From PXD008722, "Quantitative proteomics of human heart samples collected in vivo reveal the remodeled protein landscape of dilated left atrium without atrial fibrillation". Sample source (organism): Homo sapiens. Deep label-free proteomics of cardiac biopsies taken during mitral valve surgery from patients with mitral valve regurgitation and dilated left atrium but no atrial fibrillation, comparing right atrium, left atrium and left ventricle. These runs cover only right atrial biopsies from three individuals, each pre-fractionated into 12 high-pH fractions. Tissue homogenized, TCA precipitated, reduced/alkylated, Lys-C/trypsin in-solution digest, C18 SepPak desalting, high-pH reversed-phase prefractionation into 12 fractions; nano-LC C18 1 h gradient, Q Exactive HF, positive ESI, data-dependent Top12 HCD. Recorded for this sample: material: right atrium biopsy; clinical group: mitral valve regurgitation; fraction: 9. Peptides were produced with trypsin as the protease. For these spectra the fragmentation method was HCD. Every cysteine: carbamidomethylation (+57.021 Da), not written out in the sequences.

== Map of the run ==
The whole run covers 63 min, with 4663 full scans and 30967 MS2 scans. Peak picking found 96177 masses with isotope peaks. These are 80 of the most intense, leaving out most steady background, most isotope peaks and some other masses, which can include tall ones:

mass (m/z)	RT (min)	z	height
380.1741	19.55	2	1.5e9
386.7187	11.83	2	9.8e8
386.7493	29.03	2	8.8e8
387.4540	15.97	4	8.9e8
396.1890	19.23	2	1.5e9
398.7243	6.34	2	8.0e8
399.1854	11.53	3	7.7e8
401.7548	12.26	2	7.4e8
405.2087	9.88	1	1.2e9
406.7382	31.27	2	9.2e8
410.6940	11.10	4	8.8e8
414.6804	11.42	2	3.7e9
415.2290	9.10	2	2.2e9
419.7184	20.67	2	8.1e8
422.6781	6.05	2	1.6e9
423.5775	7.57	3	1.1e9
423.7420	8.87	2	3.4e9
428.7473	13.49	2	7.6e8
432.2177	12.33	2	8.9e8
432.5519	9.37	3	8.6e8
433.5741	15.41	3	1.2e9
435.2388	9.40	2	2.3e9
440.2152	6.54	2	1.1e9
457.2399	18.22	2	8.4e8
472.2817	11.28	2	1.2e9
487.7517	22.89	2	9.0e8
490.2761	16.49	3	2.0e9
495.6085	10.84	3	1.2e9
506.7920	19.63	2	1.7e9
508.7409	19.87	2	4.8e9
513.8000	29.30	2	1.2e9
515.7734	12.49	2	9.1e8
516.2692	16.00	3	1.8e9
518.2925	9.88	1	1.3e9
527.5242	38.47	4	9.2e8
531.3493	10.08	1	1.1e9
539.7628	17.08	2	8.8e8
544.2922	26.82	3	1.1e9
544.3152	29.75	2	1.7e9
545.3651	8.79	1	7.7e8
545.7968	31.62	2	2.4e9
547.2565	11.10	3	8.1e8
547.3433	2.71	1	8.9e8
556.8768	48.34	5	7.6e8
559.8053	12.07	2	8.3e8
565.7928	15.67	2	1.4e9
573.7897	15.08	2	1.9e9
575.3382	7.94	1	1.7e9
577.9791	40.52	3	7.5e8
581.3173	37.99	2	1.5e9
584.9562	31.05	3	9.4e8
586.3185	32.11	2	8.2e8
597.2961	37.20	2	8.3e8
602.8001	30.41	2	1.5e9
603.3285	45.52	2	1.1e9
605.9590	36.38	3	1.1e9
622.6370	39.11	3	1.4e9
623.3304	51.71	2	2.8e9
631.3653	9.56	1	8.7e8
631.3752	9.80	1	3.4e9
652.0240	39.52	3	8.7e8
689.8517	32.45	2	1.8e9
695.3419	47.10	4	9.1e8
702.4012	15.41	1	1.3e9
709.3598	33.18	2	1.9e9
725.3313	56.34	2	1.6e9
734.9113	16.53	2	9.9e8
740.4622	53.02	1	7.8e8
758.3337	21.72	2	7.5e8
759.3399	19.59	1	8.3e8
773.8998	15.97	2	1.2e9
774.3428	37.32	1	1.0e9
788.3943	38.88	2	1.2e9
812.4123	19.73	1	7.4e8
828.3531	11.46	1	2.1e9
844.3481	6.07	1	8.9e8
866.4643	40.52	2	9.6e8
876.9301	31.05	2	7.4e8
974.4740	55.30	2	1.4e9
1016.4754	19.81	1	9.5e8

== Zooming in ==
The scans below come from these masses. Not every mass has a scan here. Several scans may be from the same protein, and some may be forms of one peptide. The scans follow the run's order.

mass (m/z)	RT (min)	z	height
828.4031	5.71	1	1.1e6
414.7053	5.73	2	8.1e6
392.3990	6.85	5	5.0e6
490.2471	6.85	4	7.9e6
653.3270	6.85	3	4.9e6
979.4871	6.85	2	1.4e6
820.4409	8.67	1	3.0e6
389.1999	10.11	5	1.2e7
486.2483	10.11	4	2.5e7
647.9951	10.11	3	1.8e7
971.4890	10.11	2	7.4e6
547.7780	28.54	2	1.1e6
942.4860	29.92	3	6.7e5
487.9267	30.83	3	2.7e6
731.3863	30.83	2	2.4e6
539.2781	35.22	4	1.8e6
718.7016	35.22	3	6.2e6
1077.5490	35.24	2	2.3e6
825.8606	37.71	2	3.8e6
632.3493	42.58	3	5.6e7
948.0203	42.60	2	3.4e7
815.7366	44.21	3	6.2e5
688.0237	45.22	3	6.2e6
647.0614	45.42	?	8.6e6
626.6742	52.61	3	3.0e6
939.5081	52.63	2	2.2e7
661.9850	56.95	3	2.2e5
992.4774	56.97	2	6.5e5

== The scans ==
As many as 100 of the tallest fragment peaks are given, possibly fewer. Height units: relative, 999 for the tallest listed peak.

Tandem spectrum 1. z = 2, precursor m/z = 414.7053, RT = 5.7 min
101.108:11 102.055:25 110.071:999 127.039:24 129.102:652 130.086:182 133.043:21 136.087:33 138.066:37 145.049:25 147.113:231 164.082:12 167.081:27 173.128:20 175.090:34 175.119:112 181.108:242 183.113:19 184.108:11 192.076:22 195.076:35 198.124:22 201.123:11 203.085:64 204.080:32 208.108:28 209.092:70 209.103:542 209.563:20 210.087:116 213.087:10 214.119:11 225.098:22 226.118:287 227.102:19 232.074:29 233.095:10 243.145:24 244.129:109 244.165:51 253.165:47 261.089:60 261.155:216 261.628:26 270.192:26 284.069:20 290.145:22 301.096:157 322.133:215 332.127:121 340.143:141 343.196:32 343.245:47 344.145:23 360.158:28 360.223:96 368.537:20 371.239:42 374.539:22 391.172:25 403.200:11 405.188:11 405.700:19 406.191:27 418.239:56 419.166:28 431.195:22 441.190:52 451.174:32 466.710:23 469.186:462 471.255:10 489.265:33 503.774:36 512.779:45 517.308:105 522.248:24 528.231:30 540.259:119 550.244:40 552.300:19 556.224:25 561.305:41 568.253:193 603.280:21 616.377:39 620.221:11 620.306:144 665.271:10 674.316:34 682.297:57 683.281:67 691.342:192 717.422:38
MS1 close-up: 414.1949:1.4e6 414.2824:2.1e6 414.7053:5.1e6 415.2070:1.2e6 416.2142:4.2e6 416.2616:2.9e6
Fragment ions: 101.11 [imm K], 102.06 [imm E], 110.07 [imm H], 129.10 [y(1)-H2O], 130.09 [y(1)-NH3], 147.11 [y(1)], 175.09 [int AM-CO], 181.11 [a(2)], 203.09 [int AM], 209.10 [b(2)], 214.12 [int VN], 233.10 [int ME-CO], 243.15 [y(2)-H2O], 244.13 [y(2)-NH3], 261.09 [int ME], 261.16 [y(2)], 322.13 [b(3)-H2O], 332.13 [int AME], 340.14 [b(3)], 343.20 [y(3)-NH3], 360.16 [int MEV], 360.22 [y(3)], 405.70 [parent-H2O++], 406.19 [parent-NH3++], 431.20 [int AMEV], 441.19 [a(4)], 451.17 [b(4)-H2O], 469.19 [b(4)], 471.26 [y(4)-H2O], 489.27 [y(4)], 540.26 [a(5)], 550.24 [b(5)-H2O], 568.25 [b(5)], 603.28 [y(5)-NH3], 620.31 [y(5)], 665.27 [b(6)-NH3], 674.32 [y(6)-NH3], 682.30 [b(6)], 691.34 [y(6)]
Assignment: HAMEVNK, 0.99

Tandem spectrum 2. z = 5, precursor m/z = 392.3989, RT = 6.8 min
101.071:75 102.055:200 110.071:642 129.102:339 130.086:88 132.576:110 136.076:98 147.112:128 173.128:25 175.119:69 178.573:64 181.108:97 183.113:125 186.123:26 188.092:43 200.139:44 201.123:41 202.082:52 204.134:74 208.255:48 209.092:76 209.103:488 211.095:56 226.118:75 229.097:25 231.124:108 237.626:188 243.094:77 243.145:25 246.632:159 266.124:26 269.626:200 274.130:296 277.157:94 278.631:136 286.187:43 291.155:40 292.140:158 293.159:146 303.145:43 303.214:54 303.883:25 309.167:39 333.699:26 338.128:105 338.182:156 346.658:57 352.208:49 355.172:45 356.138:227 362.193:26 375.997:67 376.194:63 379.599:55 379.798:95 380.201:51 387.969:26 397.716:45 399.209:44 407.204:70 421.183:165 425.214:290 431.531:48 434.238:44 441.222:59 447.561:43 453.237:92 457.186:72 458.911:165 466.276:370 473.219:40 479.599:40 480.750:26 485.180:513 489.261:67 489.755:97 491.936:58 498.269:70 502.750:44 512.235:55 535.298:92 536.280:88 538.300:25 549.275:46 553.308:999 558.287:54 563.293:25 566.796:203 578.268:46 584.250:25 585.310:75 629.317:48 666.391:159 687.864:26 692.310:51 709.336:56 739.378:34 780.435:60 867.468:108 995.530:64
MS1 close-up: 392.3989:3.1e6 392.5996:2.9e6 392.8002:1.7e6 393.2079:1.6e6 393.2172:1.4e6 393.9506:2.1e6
Fragment ions: 101.07 [imm Q], 102.06 [imm E], 110.07 [imm H], 129.10 [y(1)-H2O], 130.09 [y(1)-NH3], 136.08 [imm Y], 147.11 [y(1)], 173.13 [int IS-CO], 178.57 [b(3)++], 181.11 [a(2)], 183.11 [int IS-H2O], 201.12 [int IS], 202.08 [int SN], 209.10 [b(2)], 243.09 [b(4)++], 243.15 [int NK], 266.12 [int HQ], 277.16 [y(4)++], 286.19 [y(2)-NH3], 292.14 [b(3)-CH4SO], 303.21 [y(2)], 333.70 [y(5)++], 338.13 [b(3)-H2O], 356.14 [b(3)], 379.60 [parent-CH4SO^5], 379.80 [parent-CH4SO^5 isotope], 380.20 [int NKH], 407.20 [int SYR], 421.18 [b(4)-CH4SO], 431.53 [b(11)+++], 434.24 [y(7)++], 457.19 [a(4)], 458.91 [y(11)+++], 466.28 [y(3)], 473.22 [b(8)-H2O++], 485.18 [b(4)], 489.26 [y(8)-H2O++], 489.76 [y(8)-NH3++], 491.94 [y(12)+++], 498.27 [y(8)++], 535.30 [y(4)-H2O], 536.28 [y(4)-NH3], 553.31 [y(4)], 558.29 [y(9)-NH3++], 566.80 [y(9)++], 584.25 [b(5)], 666.39 [y(5)], 687.86 [y(11)++], 780.44 [y(6)], 867.47 [y(7)], 995.53 [y(8)]
Assignment: HAM[+15.9949]EVNKHQSNISYRK, 0.99

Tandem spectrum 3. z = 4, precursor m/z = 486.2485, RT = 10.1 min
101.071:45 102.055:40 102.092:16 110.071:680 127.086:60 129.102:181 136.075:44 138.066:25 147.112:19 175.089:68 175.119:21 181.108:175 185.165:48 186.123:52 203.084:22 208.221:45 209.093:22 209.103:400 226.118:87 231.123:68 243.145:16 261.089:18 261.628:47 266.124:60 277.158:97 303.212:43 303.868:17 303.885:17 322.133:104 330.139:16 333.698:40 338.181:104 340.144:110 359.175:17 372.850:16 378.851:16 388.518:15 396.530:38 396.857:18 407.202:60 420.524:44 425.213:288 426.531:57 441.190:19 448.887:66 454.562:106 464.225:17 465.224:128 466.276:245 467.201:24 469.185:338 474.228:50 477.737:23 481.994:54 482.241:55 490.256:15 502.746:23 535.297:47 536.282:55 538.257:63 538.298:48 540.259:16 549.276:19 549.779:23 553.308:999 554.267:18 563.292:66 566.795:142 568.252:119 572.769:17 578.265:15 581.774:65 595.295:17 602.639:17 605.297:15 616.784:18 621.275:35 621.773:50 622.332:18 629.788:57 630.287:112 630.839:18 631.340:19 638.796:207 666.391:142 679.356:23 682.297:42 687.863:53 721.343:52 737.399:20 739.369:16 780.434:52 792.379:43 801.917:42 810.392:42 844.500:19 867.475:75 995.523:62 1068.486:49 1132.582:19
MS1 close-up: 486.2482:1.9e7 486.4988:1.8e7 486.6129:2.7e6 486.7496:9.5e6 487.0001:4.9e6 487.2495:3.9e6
Relative to scan 2, the neutral mass is about 15.99 Da lighter. Shared peaks include scan 2's y(4), y(4)++, y(5), y(5)++, y(6), y(8), y(9)++ and y(11)++. Shifted by that mass: that scan's b(3) to 340.14, b(4) to 469.19, b(5) to 568.25.
Fragment ions: 101.07 [imm Q], 102.06 [imm E], 110.07 [imm H], 129.10 [y(1)-H2O], 136.08 [imm Y], 147.11 [y(1)], 175.09 [int AM-CO], 181.11 [a(2)], 203.08 [int AM], 209.10 [b(2)], 243.15 [int NK], 261.09 [int ME], 266.12 [int HQ], 277.16 [y(4)++], 303.21 [y(2)], 322.13 [b(3)-H2O], 330.14 [int QSN], 333.70 [y(5)++], 340.14 [b(3)], 359.18 [b(9)+++], 407.20 [int SYR], 441.19 [a(4)], 465.22 [b(8)-H2O++], 466.28 [y(3)], 467.20 [int HQSN], 469.19 [b(4)], 474.23 [b(8)++], 481.99 [parent-NH3++++], 482.24 [parent-NH3++++ isotope], 535.30 [y(4)-H2O], 536.28 [y(4)-NH3], 538.26 [b(9)++], 540.26 [a(5)], 553.31 [y(4)], 566.80 [y(9)++], 568.25 [b(5)], 572.77 [b(10)-H2O++], 581.77 [b(10)++], 622.33 [y(10)-NH3++], 629.79 [b(11)-H2O++], 630.29 [b(11)-NH3++], 630.84 [y(10)++], 631.34 [y(10)++ isotope], 638.80 [b(11)++], 666.39 [y(5)], 679.36 [y(11)-NH3++], 682.30 [b(6)], 687.86 [y(11)++], 737.40 [y(12)++], 780.43 [y(6)], 792.38 [b(7)-H2O], 801.92 [y(13)++], 810.39 [b(7)], 995.52 [y(8)], 1132.58 [y(9)]
Assignment: HAMEVNKHQSNISYRK, 0.99

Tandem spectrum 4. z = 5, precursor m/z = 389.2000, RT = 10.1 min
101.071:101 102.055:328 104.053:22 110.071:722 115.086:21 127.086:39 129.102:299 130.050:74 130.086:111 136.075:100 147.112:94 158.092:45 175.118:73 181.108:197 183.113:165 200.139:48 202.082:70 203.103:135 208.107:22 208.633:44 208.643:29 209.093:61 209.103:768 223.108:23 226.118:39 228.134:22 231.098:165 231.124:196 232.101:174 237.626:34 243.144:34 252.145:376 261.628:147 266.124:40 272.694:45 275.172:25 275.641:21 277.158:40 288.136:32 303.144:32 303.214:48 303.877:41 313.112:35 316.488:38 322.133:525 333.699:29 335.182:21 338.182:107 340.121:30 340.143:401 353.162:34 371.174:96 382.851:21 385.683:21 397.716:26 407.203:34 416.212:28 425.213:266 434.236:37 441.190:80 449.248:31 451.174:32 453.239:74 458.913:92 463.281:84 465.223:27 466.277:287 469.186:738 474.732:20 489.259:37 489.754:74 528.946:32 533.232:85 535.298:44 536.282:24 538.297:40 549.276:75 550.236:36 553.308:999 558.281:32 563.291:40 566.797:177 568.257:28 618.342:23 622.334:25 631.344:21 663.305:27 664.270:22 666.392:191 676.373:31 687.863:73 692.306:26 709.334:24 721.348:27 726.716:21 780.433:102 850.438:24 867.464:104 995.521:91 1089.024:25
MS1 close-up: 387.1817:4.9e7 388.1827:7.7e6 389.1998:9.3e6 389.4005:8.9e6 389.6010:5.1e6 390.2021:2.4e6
The same neutral mass as scan 3, at another charge and at about the same time. The peaks in common include that scan's y(4), y(4)++, y(5), y(5)++, y(6), y(8), y(9)++ and y(11)++.
Fragment ions: 101.07 [imm Q], 102.06 [imm E], 104.05 [imm M], 110.07 [imm H], 129.10 [y(1)-H2O], 130.09 [y(1)-NH3], 136.08 [imm Y], 147.11 [y(1)], 181.11 [a(2)], 200.14 [int NI-CO], 202.08 [int SN], 209.10 [b(2)], 228.13 [int NI], 243.14 [int NK], 266.12 [int HQ], 277.16 [y(4)++], 303.21 [y(2)], 316.49 [b(8)+++], 322.13 [b(3)-H2O], 333.70 [y(5)++], 340.14 [b(3)], 407.20 [int SYR], 434.24 [y(7)++], 441.19 [a(4)], 449.25 [y(3)-NH3], 451.17 [b(4)-H2O], 458.91 [y(11)+++], 465.22 [b(8)-H2O++], 466.28 [y(3)], 469.19 [b(4)], 489.26 [y(8)-H2O++], 489.75 [y(8)-NH3++], 535.30 [y(4)-H2O], 536.28 [y(4)-NH3], 553.31 [y(4)], 558.28 [y(9)-NH3++], 566.80 [y(9)++], 568.26 [b(5)], 622.33 [y(10)-NH3++], 666.39 [y(5)], 687.86 [y(11)++], 780.43 [y(6)], 850.44 [y(7)-NH3], 867.46 [y(7)], 995.52 [y(8)]
Assignment: HAMEVNKHQSNISYRK, 0.99

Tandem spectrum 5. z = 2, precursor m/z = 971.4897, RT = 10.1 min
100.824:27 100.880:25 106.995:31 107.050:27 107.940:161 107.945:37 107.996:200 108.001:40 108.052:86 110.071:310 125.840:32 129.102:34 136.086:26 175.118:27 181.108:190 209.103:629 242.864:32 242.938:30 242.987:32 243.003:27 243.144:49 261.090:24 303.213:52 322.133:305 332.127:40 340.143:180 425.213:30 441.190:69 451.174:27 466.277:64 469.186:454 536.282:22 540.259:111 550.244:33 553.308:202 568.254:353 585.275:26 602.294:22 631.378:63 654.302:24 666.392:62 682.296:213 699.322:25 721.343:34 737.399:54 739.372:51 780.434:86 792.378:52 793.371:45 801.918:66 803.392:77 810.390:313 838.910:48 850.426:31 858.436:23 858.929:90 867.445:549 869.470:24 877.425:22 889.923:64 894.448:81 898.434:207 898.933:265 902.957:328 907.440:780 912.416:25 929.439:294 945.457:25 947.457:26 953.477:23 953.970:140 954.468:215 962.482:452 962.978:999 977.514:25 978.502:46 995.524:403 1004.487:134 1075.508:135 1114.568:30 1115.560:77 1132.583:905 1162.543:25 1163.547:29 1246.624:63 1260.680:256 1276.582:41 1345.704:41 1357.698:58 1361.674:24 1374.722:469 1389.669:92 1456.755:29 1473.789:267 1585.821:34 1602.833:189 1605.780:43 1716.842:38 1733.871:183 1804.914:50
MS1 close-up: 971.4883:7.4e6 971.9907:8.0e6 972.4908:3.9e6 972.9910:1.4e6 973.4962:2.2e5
Same neutral mass as scan 3, in a different charge state and at about the same time. The peaks in common include scan 3's y(3), y(4), y(5), y(6), y(8), y(9), y(12)++ and y(13)++.
Fragment ions: 110.07 [imm H], 129.10 [y(1)-H2O], 181.11 [a(2)], 209.10 [b(2)], 243.14 [int NK], 261.09 [int ME], 303.21 [y(2)], 322.13 [b(3)-H2O], 332.13 [int AME], 340.14 [b(3)], 441.19 [a(4)], 451.17 [b(4)-H2O], 466.28 [y(3)], 469.19 [b(4)], 536.28 [y(4)-NH3], 540.26 [a(5)], 550.24 [b(5)-H2O], 553.31 [y(4)], 568.25 [b(5)], 654.30 [a(6)], 666.39 [y(5)], 682.30 [b(6)], 737.40 [y(12)++], 780.43 [y(6)], 792.38 [b(7)-H2O], 793.37 [b(7)-NH3], 801.92 [y(13)++], 810.39 [b(7)], 858.44 [y(14)-H2O++], 858.93 [y(14)-NH3++], 867.45 [y(14)++], 889.92 [b(15)-NH3++], 894.45 [y(15)-NH3++], 898.43 [b(15)++], 898.93 [b(15)++ isotope], 902.96 [y(15)++], 929.44 [b(8)-H2O], 947.46 [b(8)], 962.48 [parent-H2O++], 962.98 [parent-NH3++], 977.51 [y(8)-H2O], 978.50 [y(8)-NH3], 995.52 [y(8)], 1075.51 [b(9)], 1114.57 [y(9)-H2O], 1115.56 [y(9)-NH3], 1132.58 [y(9)], 1162.54 [b(10)], 1163.55 [b(10) isotope], 1260.68 [y(10)], 1276.58 [b(11)], 1357.70 [y(11)-NH3], 1361.67 [a(12)], 1374.72 [y(11)], 1389.67 [b(12)], 1456.76 [y(12)-NH3], 1473.79 [y(12)], 1602.83 [y(13)], 1716.84 [y(14)-NH3], 1733.87 [y(14)], 1804.91 [y(15)]
Assignment: HAMEVNKHQSNISYRK, 0.99

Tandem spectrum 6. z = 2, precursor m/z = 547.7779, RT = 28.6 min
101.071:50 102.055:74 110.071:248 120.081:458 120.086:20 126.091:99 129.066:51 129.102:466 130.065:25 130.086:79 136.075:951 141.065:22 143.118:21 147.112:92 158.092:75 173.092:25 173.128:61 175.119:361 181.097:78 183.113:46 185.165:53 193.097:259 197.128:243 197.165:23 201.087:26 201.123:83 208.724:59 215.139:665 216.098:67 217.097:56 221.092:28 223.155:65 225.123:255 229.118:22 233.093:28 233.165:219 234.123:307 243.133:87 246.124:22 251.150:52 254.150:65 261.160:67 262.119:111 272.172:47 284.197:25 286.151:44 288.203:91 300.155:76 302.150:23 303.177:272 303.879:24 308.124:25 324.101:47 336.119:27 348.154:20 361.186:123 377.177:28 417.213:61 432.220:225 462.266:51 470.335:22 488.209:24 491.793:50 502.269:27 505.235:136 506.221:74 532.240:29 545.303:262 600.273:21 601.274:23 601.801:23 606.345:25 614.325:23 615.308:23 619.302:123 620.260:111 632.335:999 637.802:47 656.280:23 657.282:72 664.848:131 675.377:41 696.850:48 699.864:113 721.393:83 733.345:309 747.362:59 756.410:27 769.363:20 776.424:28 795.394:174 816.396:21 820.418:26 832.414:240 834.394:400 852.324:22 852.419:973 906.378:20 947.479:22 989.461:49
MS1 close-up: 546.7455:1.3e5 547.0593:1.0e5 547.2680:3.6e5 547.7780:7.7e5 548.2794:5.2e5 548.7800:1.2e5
Fragment ions: 101.07 [imm Q], 102.06 [a(1)], 136.08 [imm Y], 158.09 [y(1)-NH3], 173.13 [int SL-CO], 175.12 [y(1)], 183.11 [int SL-H2O], 193.10 [int GY-CO], 201.12 [int SL], 215.14 [a(2)], 221.09 [int GY], 225.12 [b(2)-H2O], 243.13 [b(2)], 286.15 [y(2)-NH3], 300.16 [b(3)], 303.18 [y(2)], 308.12 [int GYS], 432.22 [y(3)], 532.24 [b(5)-H2O], 545.30 [y(4)], 614.33 [y(5)-H2O], 615.31 [y(5)-NH3], 632.34 [y(5)], 795.39 [y(6)], 852.42 [y(7)]
Assignment: ELGYSLEQR, 0.99

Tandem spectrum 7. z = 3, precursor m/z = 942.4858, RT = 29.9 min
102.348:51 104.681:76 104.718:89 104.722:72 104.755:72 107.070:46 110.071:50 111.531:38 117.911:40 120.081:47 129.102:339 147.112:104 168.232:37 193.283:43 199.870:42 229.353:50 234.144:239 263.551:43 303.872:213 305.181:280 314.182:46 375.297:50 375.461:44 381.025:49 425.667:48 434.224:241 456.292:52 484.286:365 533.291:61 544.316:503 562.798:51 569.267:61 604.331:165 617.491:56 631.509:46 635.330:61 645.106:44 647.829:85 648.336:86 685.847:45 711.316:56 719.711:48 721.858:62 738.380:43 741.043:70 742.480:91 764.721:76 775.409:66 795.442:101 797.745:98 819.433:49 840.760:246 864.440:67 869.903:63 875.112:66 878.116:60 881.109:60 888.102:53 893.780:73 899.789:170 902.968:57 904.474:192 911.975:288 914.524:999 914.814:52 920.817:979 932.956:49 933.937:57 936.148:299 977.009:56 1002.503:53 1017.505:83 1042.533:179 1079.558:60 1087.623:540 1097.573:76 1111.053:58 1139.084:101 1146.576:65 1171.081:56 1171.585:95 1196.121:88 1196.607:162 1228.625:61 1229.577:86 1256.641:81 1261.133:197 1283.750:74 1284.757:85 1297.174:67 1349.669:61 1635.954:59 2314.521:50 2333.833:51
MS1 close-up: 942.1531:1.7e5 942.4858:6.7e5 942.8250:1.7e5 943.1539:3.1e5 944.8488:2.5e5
Fragment ions: 110.07 [imm H], 120.08 [imm F], 129.10 [y(1)-H2O], 147.11 [y(1)], 234.14 [y(2)], 305.18 [y(3)], 314.18 [b(3)], 434.22 [y(4)], 456.29 [a(5)], 484.29 [b(5)], 533.29 [y(5)], 604.33 [y(6)], 635.33 [b(12)++], 721.86 [y(13)++], 902.97 [y(17)-H2O++], 904.47 [b(17)++], 911.98 [y(17)++], 920.82 [parent-CH4SO+++], 936.15 [parent-H2O+++], 1002.50 [b(9)], 1017.51 [y(9)], 1042.53 [b(19)++], 1097.57 [y(20)++], 1111.05 [b(20)++], 1139.08 [y(21)-CH4SO++], 1146.58 [b(21)++], 1171.08 [y(21)++], 1171.59 [y(21)++ isotope], 1196.12 [b(22)++], 1229.58 [y(11)]
Assignment: KGQGIM[+15.9949]NKEPAVIGRPDFEHAVEASK via the M+1 peak, 0.99

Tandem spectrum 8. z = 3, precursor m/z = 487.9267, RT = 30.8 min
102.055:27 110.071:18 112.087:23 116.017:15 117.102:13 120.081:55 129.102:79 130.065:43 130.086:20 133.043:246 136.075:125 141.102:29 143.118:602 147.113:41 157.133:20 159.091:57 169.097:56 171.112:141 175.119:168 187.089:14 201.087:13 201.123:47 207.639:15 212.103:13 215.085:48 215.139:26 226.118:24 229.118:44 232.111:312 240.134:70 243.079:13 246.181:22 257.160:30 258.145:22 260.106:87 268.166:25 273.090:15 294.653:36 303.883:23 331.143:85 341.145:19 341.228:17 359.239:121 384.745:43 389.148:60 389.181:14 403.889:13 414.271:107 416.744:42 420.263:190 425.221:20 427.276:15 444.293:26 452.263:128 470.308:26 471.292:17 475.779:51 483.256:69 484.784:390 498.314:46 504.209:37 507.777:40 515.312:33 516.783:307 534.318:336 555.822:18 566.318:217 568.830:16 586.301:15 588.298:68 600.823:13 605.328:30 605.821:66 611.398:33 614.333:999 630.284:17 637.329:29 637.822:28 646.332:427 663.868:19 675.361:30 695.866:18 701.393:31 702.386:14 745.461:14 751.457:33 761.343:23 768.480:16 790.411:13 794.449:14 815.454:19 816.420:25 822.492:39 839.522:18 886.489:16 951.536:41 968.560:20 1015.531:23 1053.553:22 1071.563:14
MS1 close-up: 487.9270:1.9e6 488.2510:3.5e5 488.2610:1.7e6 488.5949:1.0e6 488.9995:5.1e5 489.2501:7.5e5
Fragment ions: 102.06 [imm E], 112.09 [imm R-NH3], 133.04 [imm C(cam)], 143.12 [a(2)], 171.11 [b(2)], 175.12 [y(1)], 331.14 [b(3)], 341.23 [int ALR], 384.75 [y(7)-CH4SO++], 389.15 [int CVE], 416.74 [y(7)++], 420.26 [y(8)-CH4SO++], 427.28 [y(3)-NH3], 452.26 [y(8)++], 484.78 [y(9)-CH4SO++], 498.31 [y(4)-NH3], 507.78 [y(9)-H2O++], 516.78 [y(9)++], 534.32 [y(10)-CH4SO++], 566.32 [y(10)++], 611.40 [y(5)-NH3], 614.33 [y(11)-CH4SO++], 630.28 [b(6)], 637.33 [y(11)-H2O++], 637.82 [y(11)-NH3++], 646.33 [y(11)++], 663.87 [y(12)-CH4SO++], 695.87 [y(12)++], 768.48 [y(7)-CH4SO], 815.45 [y(7)-NH3], 839.52 [y(8)-CH4SO], 886.49 [y(8)-NH3], 968.56 [y(9)-CH4SO], 1015.53 [y(9)-NH3]
Assignment: AVCVEAGM[+15.9949]IALRR, 0.99
Likely interfering peptide: KEPGAYDWTPAVK (3+, m/z 487.92): 147.11 [y(1)], 246.18 [y(2)], 258.15 [b(2)], 414.27 [y(4)], 483.26 [b(5)], 701.39 [y(6)], 761.34 [b(7)], 816.42 [y(7)]

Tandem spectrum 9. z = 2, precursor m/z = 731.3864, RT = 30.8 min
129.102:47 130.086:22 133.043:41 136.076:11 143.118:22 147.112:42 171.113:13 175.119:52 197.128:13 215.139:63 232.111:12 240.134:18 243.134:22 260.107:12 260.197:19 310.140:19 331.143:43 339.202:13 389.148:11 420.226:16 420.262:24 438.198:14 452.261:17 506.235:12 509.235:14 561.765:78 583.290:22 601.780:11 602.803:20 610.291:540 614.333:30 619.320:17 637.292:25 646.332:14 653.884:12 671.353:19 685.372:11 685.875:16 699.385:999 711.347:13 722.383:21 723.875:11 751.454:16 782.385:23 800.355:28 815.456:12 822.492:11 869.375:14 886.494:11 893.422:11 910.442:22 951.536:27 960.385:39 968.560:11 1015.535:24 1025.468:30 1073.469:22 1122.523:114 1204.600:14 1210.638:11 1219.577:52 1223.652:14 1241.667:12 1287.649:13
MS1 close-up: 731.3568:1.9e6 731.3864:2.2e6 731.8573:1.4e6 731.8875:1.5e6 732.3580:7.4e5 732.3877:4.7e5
Same neutral mass as scan 8, at another charge and at about the same time. Shared peaks include scan 8's b(2), b(3), y(1), y(8)++ and y(11)++.
Fragment ions: 133.04 [imm C(cam)], 143.12 [a(2)], 171.11 [b(2)], 175.12 [y(1)], 331.14 [b(3)], 420.26 [y(8)-CH4SO++], 452.26 [y(8)++], 614.33 [y(11)-CH4SO++], 646.33 [y(11)++], 699.39 [parent-CH4SO++], 722.38 [parent-H2O++], 815.46 [y(7)-NH3], 886.49 [y(8)-NH3], 968.56 [y(9)-CH4SO], 1015.54 [y(9)-NH3], 1223.65 [b(12)-CH4SO], 1287.65 [b(12)]
Assignment: AVCVEAGM[+15.9949]IALRR, 0.90
Likely interfering peptide: ELPPDQAQYCIK (2+, m/z 731.35): 147.11 [y(1)], 243.13 [b(2)], 260.20 [y(2)], 420.23 [y(3)], 583.29 [y(4)], 711.35 [y(5)], 782.39 [y(6)], 910.44 [y(7)], 1025.47 [y(8)], 1122.52 [y(9)], 1219.58 [y(10)]

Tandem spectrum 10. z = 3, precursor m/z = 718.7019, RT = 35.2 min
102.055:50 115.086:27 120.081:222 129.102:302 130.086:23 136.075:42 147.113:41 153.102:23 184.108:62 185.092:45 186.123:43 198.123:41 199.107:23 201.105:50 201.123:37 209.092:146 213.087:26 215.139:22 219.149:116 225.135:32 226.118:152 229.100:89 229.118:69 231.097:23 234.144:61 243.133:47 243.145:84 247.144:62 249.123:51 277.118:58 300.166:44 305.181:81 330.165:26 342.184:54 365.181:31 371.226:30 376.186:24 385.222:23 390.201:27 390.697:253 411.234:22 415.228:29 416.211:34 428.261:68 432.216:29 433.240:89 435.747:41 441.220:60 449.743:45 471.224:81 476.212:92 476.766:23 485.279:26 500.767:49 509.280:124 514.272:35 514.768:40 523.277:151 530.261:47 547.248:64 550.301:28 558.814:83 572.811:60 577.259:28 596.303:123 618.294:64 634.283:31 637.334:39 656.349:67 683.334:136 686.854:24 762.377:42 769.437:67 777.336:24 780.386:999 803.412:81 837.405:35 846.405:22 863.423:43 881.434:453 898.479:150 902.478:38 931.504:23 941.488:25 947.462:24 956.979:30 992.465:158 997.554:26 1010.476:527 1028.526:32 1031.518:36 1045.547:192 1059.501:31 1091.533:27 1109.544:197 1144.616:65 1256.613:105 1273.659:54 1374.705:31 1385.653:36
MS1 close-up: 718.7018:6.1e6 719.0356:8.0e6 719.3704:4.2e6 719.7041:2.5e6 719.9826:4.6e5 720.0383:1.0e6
Fragment ions: 102.06 [imm E], 120.08 [imm F], 129.10 [y(1)-H2O], 130.09 [y(1)-NH3], 136.08 [imm Y], 147.11 [y(1)], 185.09 [int PS], 186.12 [int KG], 199.11 [int TP], 201.11 [int PM-CO], 201.12 [int VE-CO], 213.09 [int ET-H2O], 215.14 [int LE-CO], 219.15 [int FV-CO], 225.14 [b(2)-H2O], 226.12 [b(2)-NH3], 229.10 [int PM], 229.12 [int VE], 231.10 [int ET], 234.14 [y(2)], 243.13 [int LE], 243.15 [b(2)], 247.14 [int FV], 249.12 [int EF-CO], 277.12 [int EF], 300.17 [b(3)], 305.18 [y(3)], 330.17 [int VET], 342.18 [int PML], 376.19 [int EFV], 385.22 [b(7)++], 390.20 [int LEF], 390.70 [y(7)++], 411.23 [b(4)-NH3], 415.23 [y(4)-H2O], 416.21 [y(4)-NH3], 428.26 [b(4)], 432.22 [y(8)-H2O++], 433.24 [y(4)], 441.22 [y(8)++], 449.74 [b(8)++], 471.22 [int PMLE], 476.21 [int PSYQ], 514.27 [b(9)-H2O++], 514.77 [b(9)-NH3++], 523.28 [b(9)++], 547.25 [int PSYQA], 572.81 [b(10)++], 596.30 [y(5)], 618.29 [int PMLEF], 634.28 [int PSYQAS], 637.33 [b(11)++], 656.35 [b(6)], 683.33 [y(6)], 762.38 [y(7)-H2O], 769.44 [b(7)], 780.39 [y(7)], 863.42 [y(8)-H2O], 881.43 [y(8)], 898.48 [b(8)], 992.47 [y(9)-H2O], 1010.48 [y(9)], 1028.53 [b(9)-NH3], 1045.55 [b(9)], 1091.53 [y(10)-H2O], 1109.54 [y(10)], 1144.62 [b(10)], 1256.61 [y(11)], 1273.66 [b(11)], 1374.71 [b(12)], 1385.65 [y(12)]
Assignment: NKGKPMLEFVETPSYQASK, 0.99

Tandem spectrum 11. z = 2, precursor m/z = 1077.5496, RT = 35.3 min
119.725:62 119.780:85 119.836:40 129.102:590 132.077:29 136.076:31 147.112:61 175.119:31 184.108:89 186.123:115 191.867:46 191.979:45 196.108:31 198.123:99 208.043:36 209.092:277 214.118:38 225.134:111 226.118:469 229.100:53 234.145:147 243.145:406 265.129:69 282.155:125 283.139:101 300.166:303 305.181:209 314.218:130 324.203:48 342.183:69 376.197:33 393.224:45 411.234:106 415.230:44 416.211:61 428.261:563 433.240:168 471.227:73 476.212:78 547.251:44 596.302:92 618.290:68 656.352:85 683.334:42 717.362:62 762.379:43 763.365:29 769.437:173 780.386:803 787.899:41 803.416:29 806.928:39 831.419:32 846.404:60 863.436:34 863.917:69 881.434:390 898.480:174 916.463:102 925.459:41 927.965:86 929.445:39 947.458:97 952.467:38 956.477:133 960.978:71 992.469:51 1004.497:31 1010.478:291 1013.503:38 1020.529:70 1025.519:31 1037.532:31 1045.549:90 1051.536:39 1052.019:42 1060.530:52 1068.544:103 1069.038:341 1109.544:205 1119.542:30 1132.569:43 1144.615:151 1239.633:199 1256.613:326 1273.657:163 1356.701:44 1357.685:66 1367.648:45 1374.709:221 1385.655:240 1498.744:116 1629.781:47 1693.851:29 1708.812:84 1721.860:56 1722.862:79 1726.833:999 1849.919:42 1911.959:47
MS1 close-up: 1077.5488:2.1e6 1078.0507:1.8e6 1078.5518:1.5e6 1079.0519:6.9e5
Same neutral mass as scan 10, in a different charge state and at about the same time. The peaks in common include that scan's y(5), y(6), y(7), y(8), y(9), y(10), y(11) and y(12).
Fragment ions: 129.10 [y(1)-H2O], 136.08 [imm Y], 147.11 [y(1)], 186.12 [int KG], 225.13 [b(2)-H2O], 226.12 [b(2)-NH3], 229.10 [int PM], 234.15 [y(2)], 243.15 [b(2)], 282.16 [b(3)-H2O], 283.14 [b(3)-NH3], 300.17 [b(3)], 305.18 [y(3)], 314.22 [int KGK], 342.18 [int PML], 411.23 [b(4)-NH3], 415.23 [y(4)-H2O], 416.21 [y(4)-NH3], 428.26 [b(4)], 433.24 [y(4)], 471.23 [int PMLE], 476.21 [int PSYQ], 547.25 [int PSYQA], 596.30 [y(5)], 618.29 [int PMLEF], 656.35 [b(6)], 683.33 [y(6)], 717.36 [int PMLEFV], 762.38 [y(7)-H2O], 763.37 [y(7)-NH3], 769.44 [b(7)], 780.39 [y(7)], 863.92 [y(15)++], 881.43 [y(8)], 898.48 [b(8)], 916.46 [b(16)-H2O++], 925.46 [b(16)++], 927.97 [y(16)++], 952.47 [b(17)-NH3++], 956.48 [y(17)++], 960.98 [b(17)++], 992.47 [y(9)-H2O], 1004.50 [b(18)++], 1010.48 [y(9)], 1020.53 [y(18)++], 1045.55 [b(9)], 1068.54 [parent-H2O++], 1069.04 [parent-NH3++], 1109.54 [y(10)], 1144.62 [b(10)], 1256.61 [y(11)], 1273.66 [b(11)], 1356.70 [b(12)-H2O], 1357.69 [b(12)-NH3], 1367.65 [y(12)-H2O], 1374.71 [b(12)], 1385.66 [y(12)], 1498.74 [y(13)], 1629.78 [y(14)], 1693.85 [a(15)], 1708.81 [y(15)-H2O], 1721.86 [b(15)], 1722.86 [b(15) isotope], 1726.83 [y(15)], 1849.92 [b(16)], 1911.96 [y(17)]
Assignment: NKGKPMLEFVETPSYQASK, 0.99

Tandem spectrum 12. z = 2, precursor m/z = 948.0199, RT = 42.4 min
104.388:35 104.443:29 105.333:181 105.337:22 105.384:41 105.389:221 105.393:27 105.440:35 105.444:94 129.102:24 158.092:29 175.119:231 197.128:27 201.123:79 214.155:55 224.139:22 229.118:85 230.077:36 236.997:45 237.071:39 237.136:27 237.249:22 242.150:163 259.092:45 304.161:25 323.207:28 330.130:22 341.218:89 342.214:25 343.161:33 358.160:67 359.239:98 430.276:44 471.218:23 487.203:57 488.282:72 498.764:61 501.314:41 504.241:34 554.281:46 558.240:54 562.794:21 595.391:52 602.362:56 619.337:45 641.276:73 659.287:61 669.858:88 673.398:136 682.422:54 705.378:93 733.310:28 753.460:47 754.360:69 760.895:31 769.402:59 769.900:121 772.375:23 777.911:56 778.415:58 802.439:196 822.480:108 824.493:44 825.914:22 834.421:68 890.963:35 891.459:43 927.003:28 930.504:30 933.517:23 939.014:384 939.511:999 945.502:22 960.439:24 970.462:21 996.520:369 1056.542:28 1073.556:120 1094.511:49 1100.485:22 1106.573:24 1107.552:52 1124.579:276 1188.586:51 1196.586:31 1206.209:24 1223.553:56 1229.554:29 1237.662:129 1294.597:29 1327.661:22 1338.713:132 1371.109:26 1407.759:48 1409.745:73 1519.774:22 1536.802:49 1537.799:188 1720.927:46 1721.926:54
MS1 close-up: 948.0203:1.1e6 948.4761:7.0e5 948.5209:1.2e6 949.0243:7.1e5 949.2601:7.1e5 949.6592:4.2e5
Fragment ions: 158.09 [y(1)-NH3], 175.12 [y(1)], 214.16 [a(2)], 224.14 [b(2)-H2O], 242.15 [b(2)], 323.21 [b(3)-H2O], 341.22 [b(3)], 342.21 [y(3)-NH3], 359.24 [y(3)], 488.28 [y(4)], 769.40 [y(13)-NH3++], 777.91 [y(13)++], 778.42 [y(13)++ isotope], 822.48 [b(7)], 933.52 [b(8)-NH3], 939.01 [parent-H2O++], 939.51 [parent-NH3++], 945.50 [y(8)], 1073.56 [y(9)], 1188.59 [y(10)], 1327.66 [y(11)-NH3], 1407.76 [b(12)], 1519.77 [b(13)-NH3], 1536.80 [b(13)], 1537.80 [y(13)-NH3], 1720.93 [b(15)], 1721.93 [b(15) isotope]
Assignment: QLVPIRDQSLQEELAR, 0.99

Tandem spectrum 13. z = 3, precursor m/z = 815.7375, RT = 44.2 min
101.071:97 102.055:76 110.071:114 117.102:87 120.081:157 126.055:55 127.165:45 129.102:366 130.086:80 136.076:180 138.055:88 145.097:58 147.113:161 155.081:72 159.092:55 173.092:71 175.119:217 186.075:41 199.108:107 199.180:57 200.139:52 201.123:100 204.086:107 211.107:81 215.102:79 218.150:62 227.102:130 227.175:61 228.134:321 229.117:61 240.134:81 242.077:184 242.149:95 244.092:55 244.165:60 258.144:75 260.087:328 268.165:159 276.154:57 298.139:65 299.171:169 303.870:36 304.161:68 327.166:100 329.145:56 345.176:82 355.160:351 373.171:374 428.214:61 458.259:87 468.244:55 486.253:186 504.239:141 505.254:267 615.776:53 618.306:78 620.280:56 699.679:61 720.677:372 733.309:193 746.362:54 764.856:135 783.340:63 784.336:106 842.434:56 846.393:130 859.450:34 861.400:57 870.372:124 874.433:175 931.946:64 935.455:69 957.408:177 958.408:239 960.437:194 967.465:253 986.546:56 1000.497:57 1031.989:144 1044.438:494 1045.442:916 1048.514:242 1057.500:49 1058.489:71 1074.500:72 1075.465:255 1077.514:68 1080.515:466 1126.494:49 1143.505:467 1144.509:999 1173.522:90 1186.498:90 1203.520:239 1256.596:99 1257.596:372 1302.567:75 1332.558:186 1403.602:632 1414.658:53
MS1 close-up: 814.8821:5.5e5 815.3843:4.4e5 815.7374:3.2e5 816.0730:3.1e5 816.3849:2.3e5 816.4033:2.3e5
Fragment ions: 101.07 [imm Q], 102.06 [imm E], 129.10 [y(1)-H2O], 130.09 [y(1)-NH3], 145.10 [a(2)], 147.11 [y(1)], 155.08 [b(2)-H2O], 173.09 [b(2)], 258.14 [y(2)-H2O], 268.17 [b(3)-H2O], 276.15 [y(2)], 486.25 [y(4)-H2O], 618.31 [y(5)], 720.68 [y(19)+++], 746.36 [y(6)], 842.43 [y(15)-CH4SO++], 859.45 [y(7)], 874.43 [y(15)++], 931.95 [y(16)++], 967.47 [y(17)++], 1031.99 [y(18)++], 1048.51 [y(19)-CH4SO++], 1077.51 [y(9)], 1080.52 [y(19)++]
Assignment: ATLPEADGERQSIM[+15.9949]AIQNEVEK, 0.99

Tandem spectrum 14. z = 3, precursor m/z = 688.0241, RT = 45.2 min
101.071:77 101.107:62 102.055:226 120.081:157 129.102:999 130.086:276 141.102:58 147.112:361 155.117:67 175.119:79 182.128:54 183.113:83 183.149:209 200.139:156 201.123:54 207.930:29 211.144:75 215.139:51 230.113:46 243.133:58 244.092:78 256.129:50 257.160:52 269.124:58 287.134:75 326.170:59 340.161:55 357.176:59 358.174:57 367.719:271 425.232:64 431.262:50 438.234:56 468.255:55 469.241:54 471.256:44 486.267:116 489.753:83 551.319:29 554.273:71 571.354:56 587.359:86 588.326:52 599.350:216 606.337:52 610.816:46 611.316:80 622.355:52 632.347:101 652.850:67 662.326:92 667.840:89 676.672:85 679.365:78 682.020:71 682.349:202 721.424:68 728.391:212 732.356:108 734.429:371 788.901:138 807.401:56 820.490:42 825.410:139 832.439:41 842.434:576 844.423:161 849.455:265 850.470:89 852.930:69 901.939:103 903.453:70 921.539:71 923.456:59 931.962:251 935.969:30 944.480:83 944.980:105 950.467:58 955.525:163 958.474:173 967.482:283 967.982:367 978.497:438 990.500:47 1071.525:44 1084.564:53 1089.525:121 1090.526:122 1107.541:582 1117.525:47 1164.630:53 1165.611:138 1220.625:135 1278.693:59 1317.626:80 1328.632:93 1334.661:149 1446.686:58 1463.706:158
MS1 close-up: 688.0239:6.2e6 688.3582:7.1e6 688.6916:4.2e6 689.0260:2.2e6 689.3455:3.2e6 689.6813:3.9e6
Fragment ions: 101.07 [imm Q], 101.11 [a(1)], 102.06 [imm E], 120.08 [b(3)-H2O++], 129.10 [y(1)-H2O], 130.09 [y(1)-NH3], 147.11 [y(1)], 182.13 [b(2)-H2O], 183.11 [b(2)-NH3], 200.14 [b(2)], 215.14 [int IE-CO], 230.11 [int TQ], 243.13 [int IE], 244.09 [int EN], 257.16 [b(3)], 269.12 [int GTQ-H2O], 287.13 [int GTQ], 357.18 [int IEN], 358.17 [int AGTQ], 367.72 [y(6)++], 425.23 [y(7)++], 431.26 [y(4)], 468.26 [b(5)-H2O], 469.24 [b(5)-NH3], 486.27 [b(5)], 489.75 [y(8)++], 554.27 [y(9)++], 571.35 [a(6)], 587.36 [y(5)], 599.35 [b(6)], 610.82 [y(10)++], 667.84 [y(11)++], 682.02 [parent-H2O+++], 682.35 [parent-NH3+++], 728.39 [b(7)], 732.36 [y(12)++], 734.43 [y(6)], 788.90 [y(13)++], 807.40 [b(14)-H2O++], 825.41 [b(8)-NH3], 842.43 [b(8)], 844.42 [y(14)-NH3++], 849.46 [y(7)], 852.93 [y(14)++], 901.94 [b(16)++], 903.45 [y(15)++], 923.46 [y(16)-NH3++], 931.96 [y(16)++], 955.53 [b(9)], 958.47 [b(17)++], 967.48 [y(17)++], 967.98 [y(17)++ isotope], 978.50 [y(8)], 1084.56 [b(10)], 1089.53 [y(9)-H2O], 1090.53 [y(9)-H2O isotope], 1107.54 [y(9)], 1220.63 [y(10)], 1328.63 [b(12)], 1334.66 [y(11)], 1446.69 [y(12)-NH3], 1463.71 [y(12)]
Assignment: KAGTQIENIEEDFRNGLK, 0.99

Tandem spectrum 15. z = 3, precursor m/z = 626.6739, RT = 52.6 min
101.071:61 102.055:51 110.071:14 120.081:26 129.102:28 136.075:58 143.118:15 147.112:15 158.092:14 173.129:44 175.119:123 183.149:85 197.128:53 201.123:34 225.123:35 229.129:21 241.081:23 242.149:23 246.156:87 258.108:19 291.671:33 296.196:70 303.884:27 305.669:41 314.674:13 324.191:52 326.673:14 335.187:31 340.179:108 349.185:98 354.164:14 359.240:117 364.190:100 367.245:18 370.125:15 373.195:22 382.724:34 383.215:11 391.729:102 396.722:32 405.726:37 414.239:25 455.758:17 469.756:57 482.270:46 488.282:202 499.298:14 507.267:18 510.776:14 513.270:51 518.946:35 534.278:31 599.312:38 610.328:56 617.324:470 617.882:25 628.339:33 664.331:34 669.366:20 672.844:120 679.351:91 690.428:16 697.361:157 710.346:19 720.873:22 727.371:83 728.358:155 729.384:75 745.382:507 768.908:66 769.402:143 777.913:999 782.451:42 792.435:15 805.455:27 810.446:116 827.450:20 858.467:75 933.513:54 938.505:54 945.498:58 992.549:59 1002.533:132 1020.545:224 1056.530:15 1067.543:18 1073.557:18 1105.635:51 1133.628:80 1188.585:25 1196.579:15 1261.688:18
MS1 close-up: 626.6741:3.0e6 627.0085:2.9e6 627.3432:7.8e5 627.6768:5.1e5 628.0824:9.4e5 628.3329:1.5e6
Compared with scan 12, the neutral mass is about 17.03 Da lighter. Shared peaks include that scan's y(1), y(3), y(4), y(8), y(9), y(10) and y(13)++. Shifted by that mass: that scan's b(2) to 225.12, b(3) to 324.19, b(7) to 805.46.
Fragment ions: 101.07 [imm Q], 102.06 [imm E], 158.09 [y(1)-NH3], 173.13 [int SL-CO], 175.12 [y(1)], 197.13 [a(2)], 201.12 [int SL], 225.12 [b(2)], 229.13 [y(2)-NH3], 242.15 [int LQ], 246.16 [y(2)], 258.11 [int QE], 296.20 [a(3)], 324.19 [b(3)], 359.24 [y(3)], 364.19 [y(6)-H2O++], 367.25 [int PIR], 373.20 [y(6)++], 482.27 [int PIRD], 488.28 [y(4)], 510.78 [b(9)++], 518.95 [y(13)+++], 599.31 [y(5)-H2O], 610.33 [int PIRDQ], 617.32 [y(5)], 664.33 [y(11)-NH3++], 672.84 [y(11)++], 690.43 [b(6)], 697.36 [int PIRDQS], 720.87 [y(12)-NH3++], 727.37 [y(6)-H2O], 728.36 [y(6)-NH3], 729.38 [y(12)++], 745.38 [y(6)], 768.91 [y(13)-H2O++], 769.40 [y(13)-NH3++], 777.91 [y(13)++], 805.46 [b(7)], 827.45 [y(14)++], 858.47 [y(7)], 933.51 [b(8)], 945.50 [y(8)], 992.55 [a(9)], 1002.53 [b(9)-H2O], 1020.55 [b(9)], 1056.53 [y(9)-NH3], 1073.56 [y(9)], 1105.64 [a(10)], 1133.63 [b(10)], 1188.59 [y(10)], 1261.69 [b(11)]
Assignment: [-17.0265]-QLVPIRDQSLQEELAR, 0.99

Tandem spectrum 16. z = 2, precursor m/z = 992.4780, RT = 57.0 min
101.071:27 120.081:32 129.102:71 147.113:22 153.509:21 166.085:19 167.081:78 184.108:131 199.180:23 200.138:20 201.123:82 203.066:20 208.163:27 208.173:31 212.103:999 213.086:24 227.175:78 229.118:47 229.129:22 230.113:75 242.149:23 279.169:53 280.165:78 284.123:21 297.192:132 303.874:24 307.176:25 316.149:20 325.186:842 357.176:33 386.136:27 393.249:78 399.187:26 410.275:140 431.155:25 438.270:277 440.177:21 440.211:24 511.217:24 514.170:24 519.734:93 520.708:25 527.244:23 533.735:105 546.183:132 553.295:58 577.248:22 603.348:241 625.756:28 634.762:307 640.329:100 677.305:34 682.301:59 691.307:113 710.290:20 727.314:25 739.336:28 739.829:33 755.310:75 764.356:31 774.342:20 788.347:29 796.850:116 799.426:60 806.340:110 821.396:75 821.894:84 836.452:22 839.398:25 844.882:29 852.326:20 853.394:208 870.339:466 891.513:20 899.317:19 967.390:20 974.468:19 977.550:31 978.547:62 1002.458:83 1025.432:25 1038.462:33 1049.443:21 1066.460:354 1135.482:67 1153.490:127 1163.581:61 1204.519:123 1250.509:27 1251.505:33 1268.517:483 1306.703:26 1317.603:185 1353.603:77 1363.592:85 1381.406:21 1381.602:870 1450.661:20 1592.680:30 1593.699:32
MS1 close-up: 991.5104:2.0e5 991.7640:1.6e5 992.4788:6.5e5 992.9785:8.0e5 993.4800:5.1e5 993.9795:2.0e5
Fragment ions: 101.07 [imm Q], 120.08 [imm F], 166.09 [y(1)], 184.11 [int PN-CO], 199.18 [int LL-CO], 201.12 [a(2)], 203.07 [int SD], 212.10 [int PN], 213.09 [int DP], 227.18 [int LL], 229.12 [b(2)], 242.15 [int IQ], 279.17 [y(2)], 316.15 [int SDL], 325.19 [int LPN], 357.18 [b(3)], 399.19 [int DPVS], 438.27 [int LPNL], 440.21 [int DLPN], 514.17 [int NM[+15.9949]HD], 533.74 [b(9)++], 577.25 [b(10)++], 603.35 [y(5)], 625.76 [b(11)-H2O++], 634.76 [b(11)++], 682.30 [b(12)-H2O++], 691.31 [b(12)++], 727.31 [a(6)], 739.83 [b(13)++], 755.31 [b(6)], 796.85 [b(14)++], 806.34 [b(7)-CH4SO], 844.88 [b(15)-NH3++], 852.33 [b(7)-H2O], 853.39 [b(15)++], 870.34 [b(7)], 967.39 [b(8)], 1002.46 [b(9)-CH4SO], 1038.46 [a(9)], 1066.46 [b(9)], 1135.48 [b(10)-H2O], 1153.49 [b(10)], 1204.52 [b(11)-CH4SO], 1250.51 [b(11)-H2O], 1251.51 [b(11)-H2O isotope], 1268.52 [b(11)], 1317.60 [b(12)-CH4SO], 1353.60 [a(12)], 1363.59 [b(12)-H2O], 1381.60 [b(12)]
Assignment: DIQNM[+15.9949]HDPVSDLPNLLF, 0.98

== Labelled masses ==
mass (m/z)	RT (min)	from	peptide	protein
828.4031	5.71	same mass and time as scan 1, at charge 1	HAMEVNK	NEBL
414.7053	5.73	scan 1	HAMEVNK	NEBL
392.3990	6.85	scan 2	HAM[+15.9949]EVNKHQSNISYRK	NEBL
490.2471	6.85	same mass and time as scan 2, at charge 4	HAM[+15.9949]EVNKHQSNISYRK	NEBL
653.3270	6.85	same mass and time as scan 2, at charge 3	HAM[+15.9949]EVNKHQSNISYRK	NEBL
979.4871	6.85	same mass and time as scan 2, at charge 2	HAM[+15.9949]EVNKHQSNISYRK	NEBL
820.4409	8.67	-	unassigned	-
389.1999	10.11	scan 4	HAMEVNKHQSNISYRK	NEBL
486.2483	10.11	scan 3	HAMEVNKHQSNISYRK	NEBL
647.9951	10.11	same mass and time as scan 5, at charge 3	HAMEVNKHQSNISYRK	NEBL
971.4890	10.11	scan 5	HAMEVNKHQSNISYRK	NEBL
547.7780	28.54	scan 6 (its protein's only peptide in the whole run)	ELGYSLEQR	Putative histone PARylation factor 1-like (A8MVJ9) (or a close relative) (rests on one peptide)
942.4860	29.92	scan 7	KGQGIM[+15.9949]NKEPAVIGRPDFEHAVEASK via the M+1 peak	NEBL
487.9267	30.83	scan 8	AVCVEAGM[+15.9949]IALRR	PSMC3
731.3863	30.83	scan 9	AVCVEAGM[+15.9949]IALRR	PSMC3
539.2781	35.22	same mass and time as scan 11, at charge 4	NKGKPMLEFVETPSYQASK	NEBL
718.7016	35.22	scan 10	NKGKPMLEFVETPSYQASK	NEBL
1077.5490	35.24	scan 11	NKGKPMLEFVETPSYQASK	NEBL
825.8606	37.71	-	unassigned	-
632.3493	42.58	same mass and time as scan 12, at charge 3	QLVPIRDQSLQEELAR	ACTN2
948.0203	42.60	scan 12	QLVPIRDQSLQEELAR	ACTN2
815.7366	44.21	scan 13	ATLPEADGERQSIM[+15.9949]AIQNEVEK	ACTN2
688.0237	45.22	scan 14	KAGTQIENIEEDFRNGLK	ACTN2 (or a close relative)
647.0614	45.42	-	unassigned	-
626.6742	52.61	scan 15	[-17.0265]-QLVPIRDQSLQEELAR	ACTN2
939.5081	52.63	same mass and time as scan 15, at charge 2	[-17.0265]-QLVPIRDQSLQEELAR	ACTN2
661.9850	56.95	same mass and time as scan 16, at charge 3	DIQNM[+15.9949]HDPVSDLPNLLF	NEBL
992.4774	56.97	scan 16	DIQNM[+15.9949]HDPVSDLPNLLF	NEBL

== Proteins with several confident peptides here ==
- Scans 1, 2, 3, 4, 5, 7, 10, 11 and 16: 5 peptides of Nebulette (NEBL, O76041). These scans cover residues 150-165, 199-224, 272-288 and 346-364 of its 1014 residues.
- Scans 12, 13, 14 and 15: 3 peptides of Alpha-actinin-2 (ACTN2, P35609). These scans cover residues 54-71, 563-584 and 616-631 of its 894 residues. 1 of the peptides could also come from a close relative.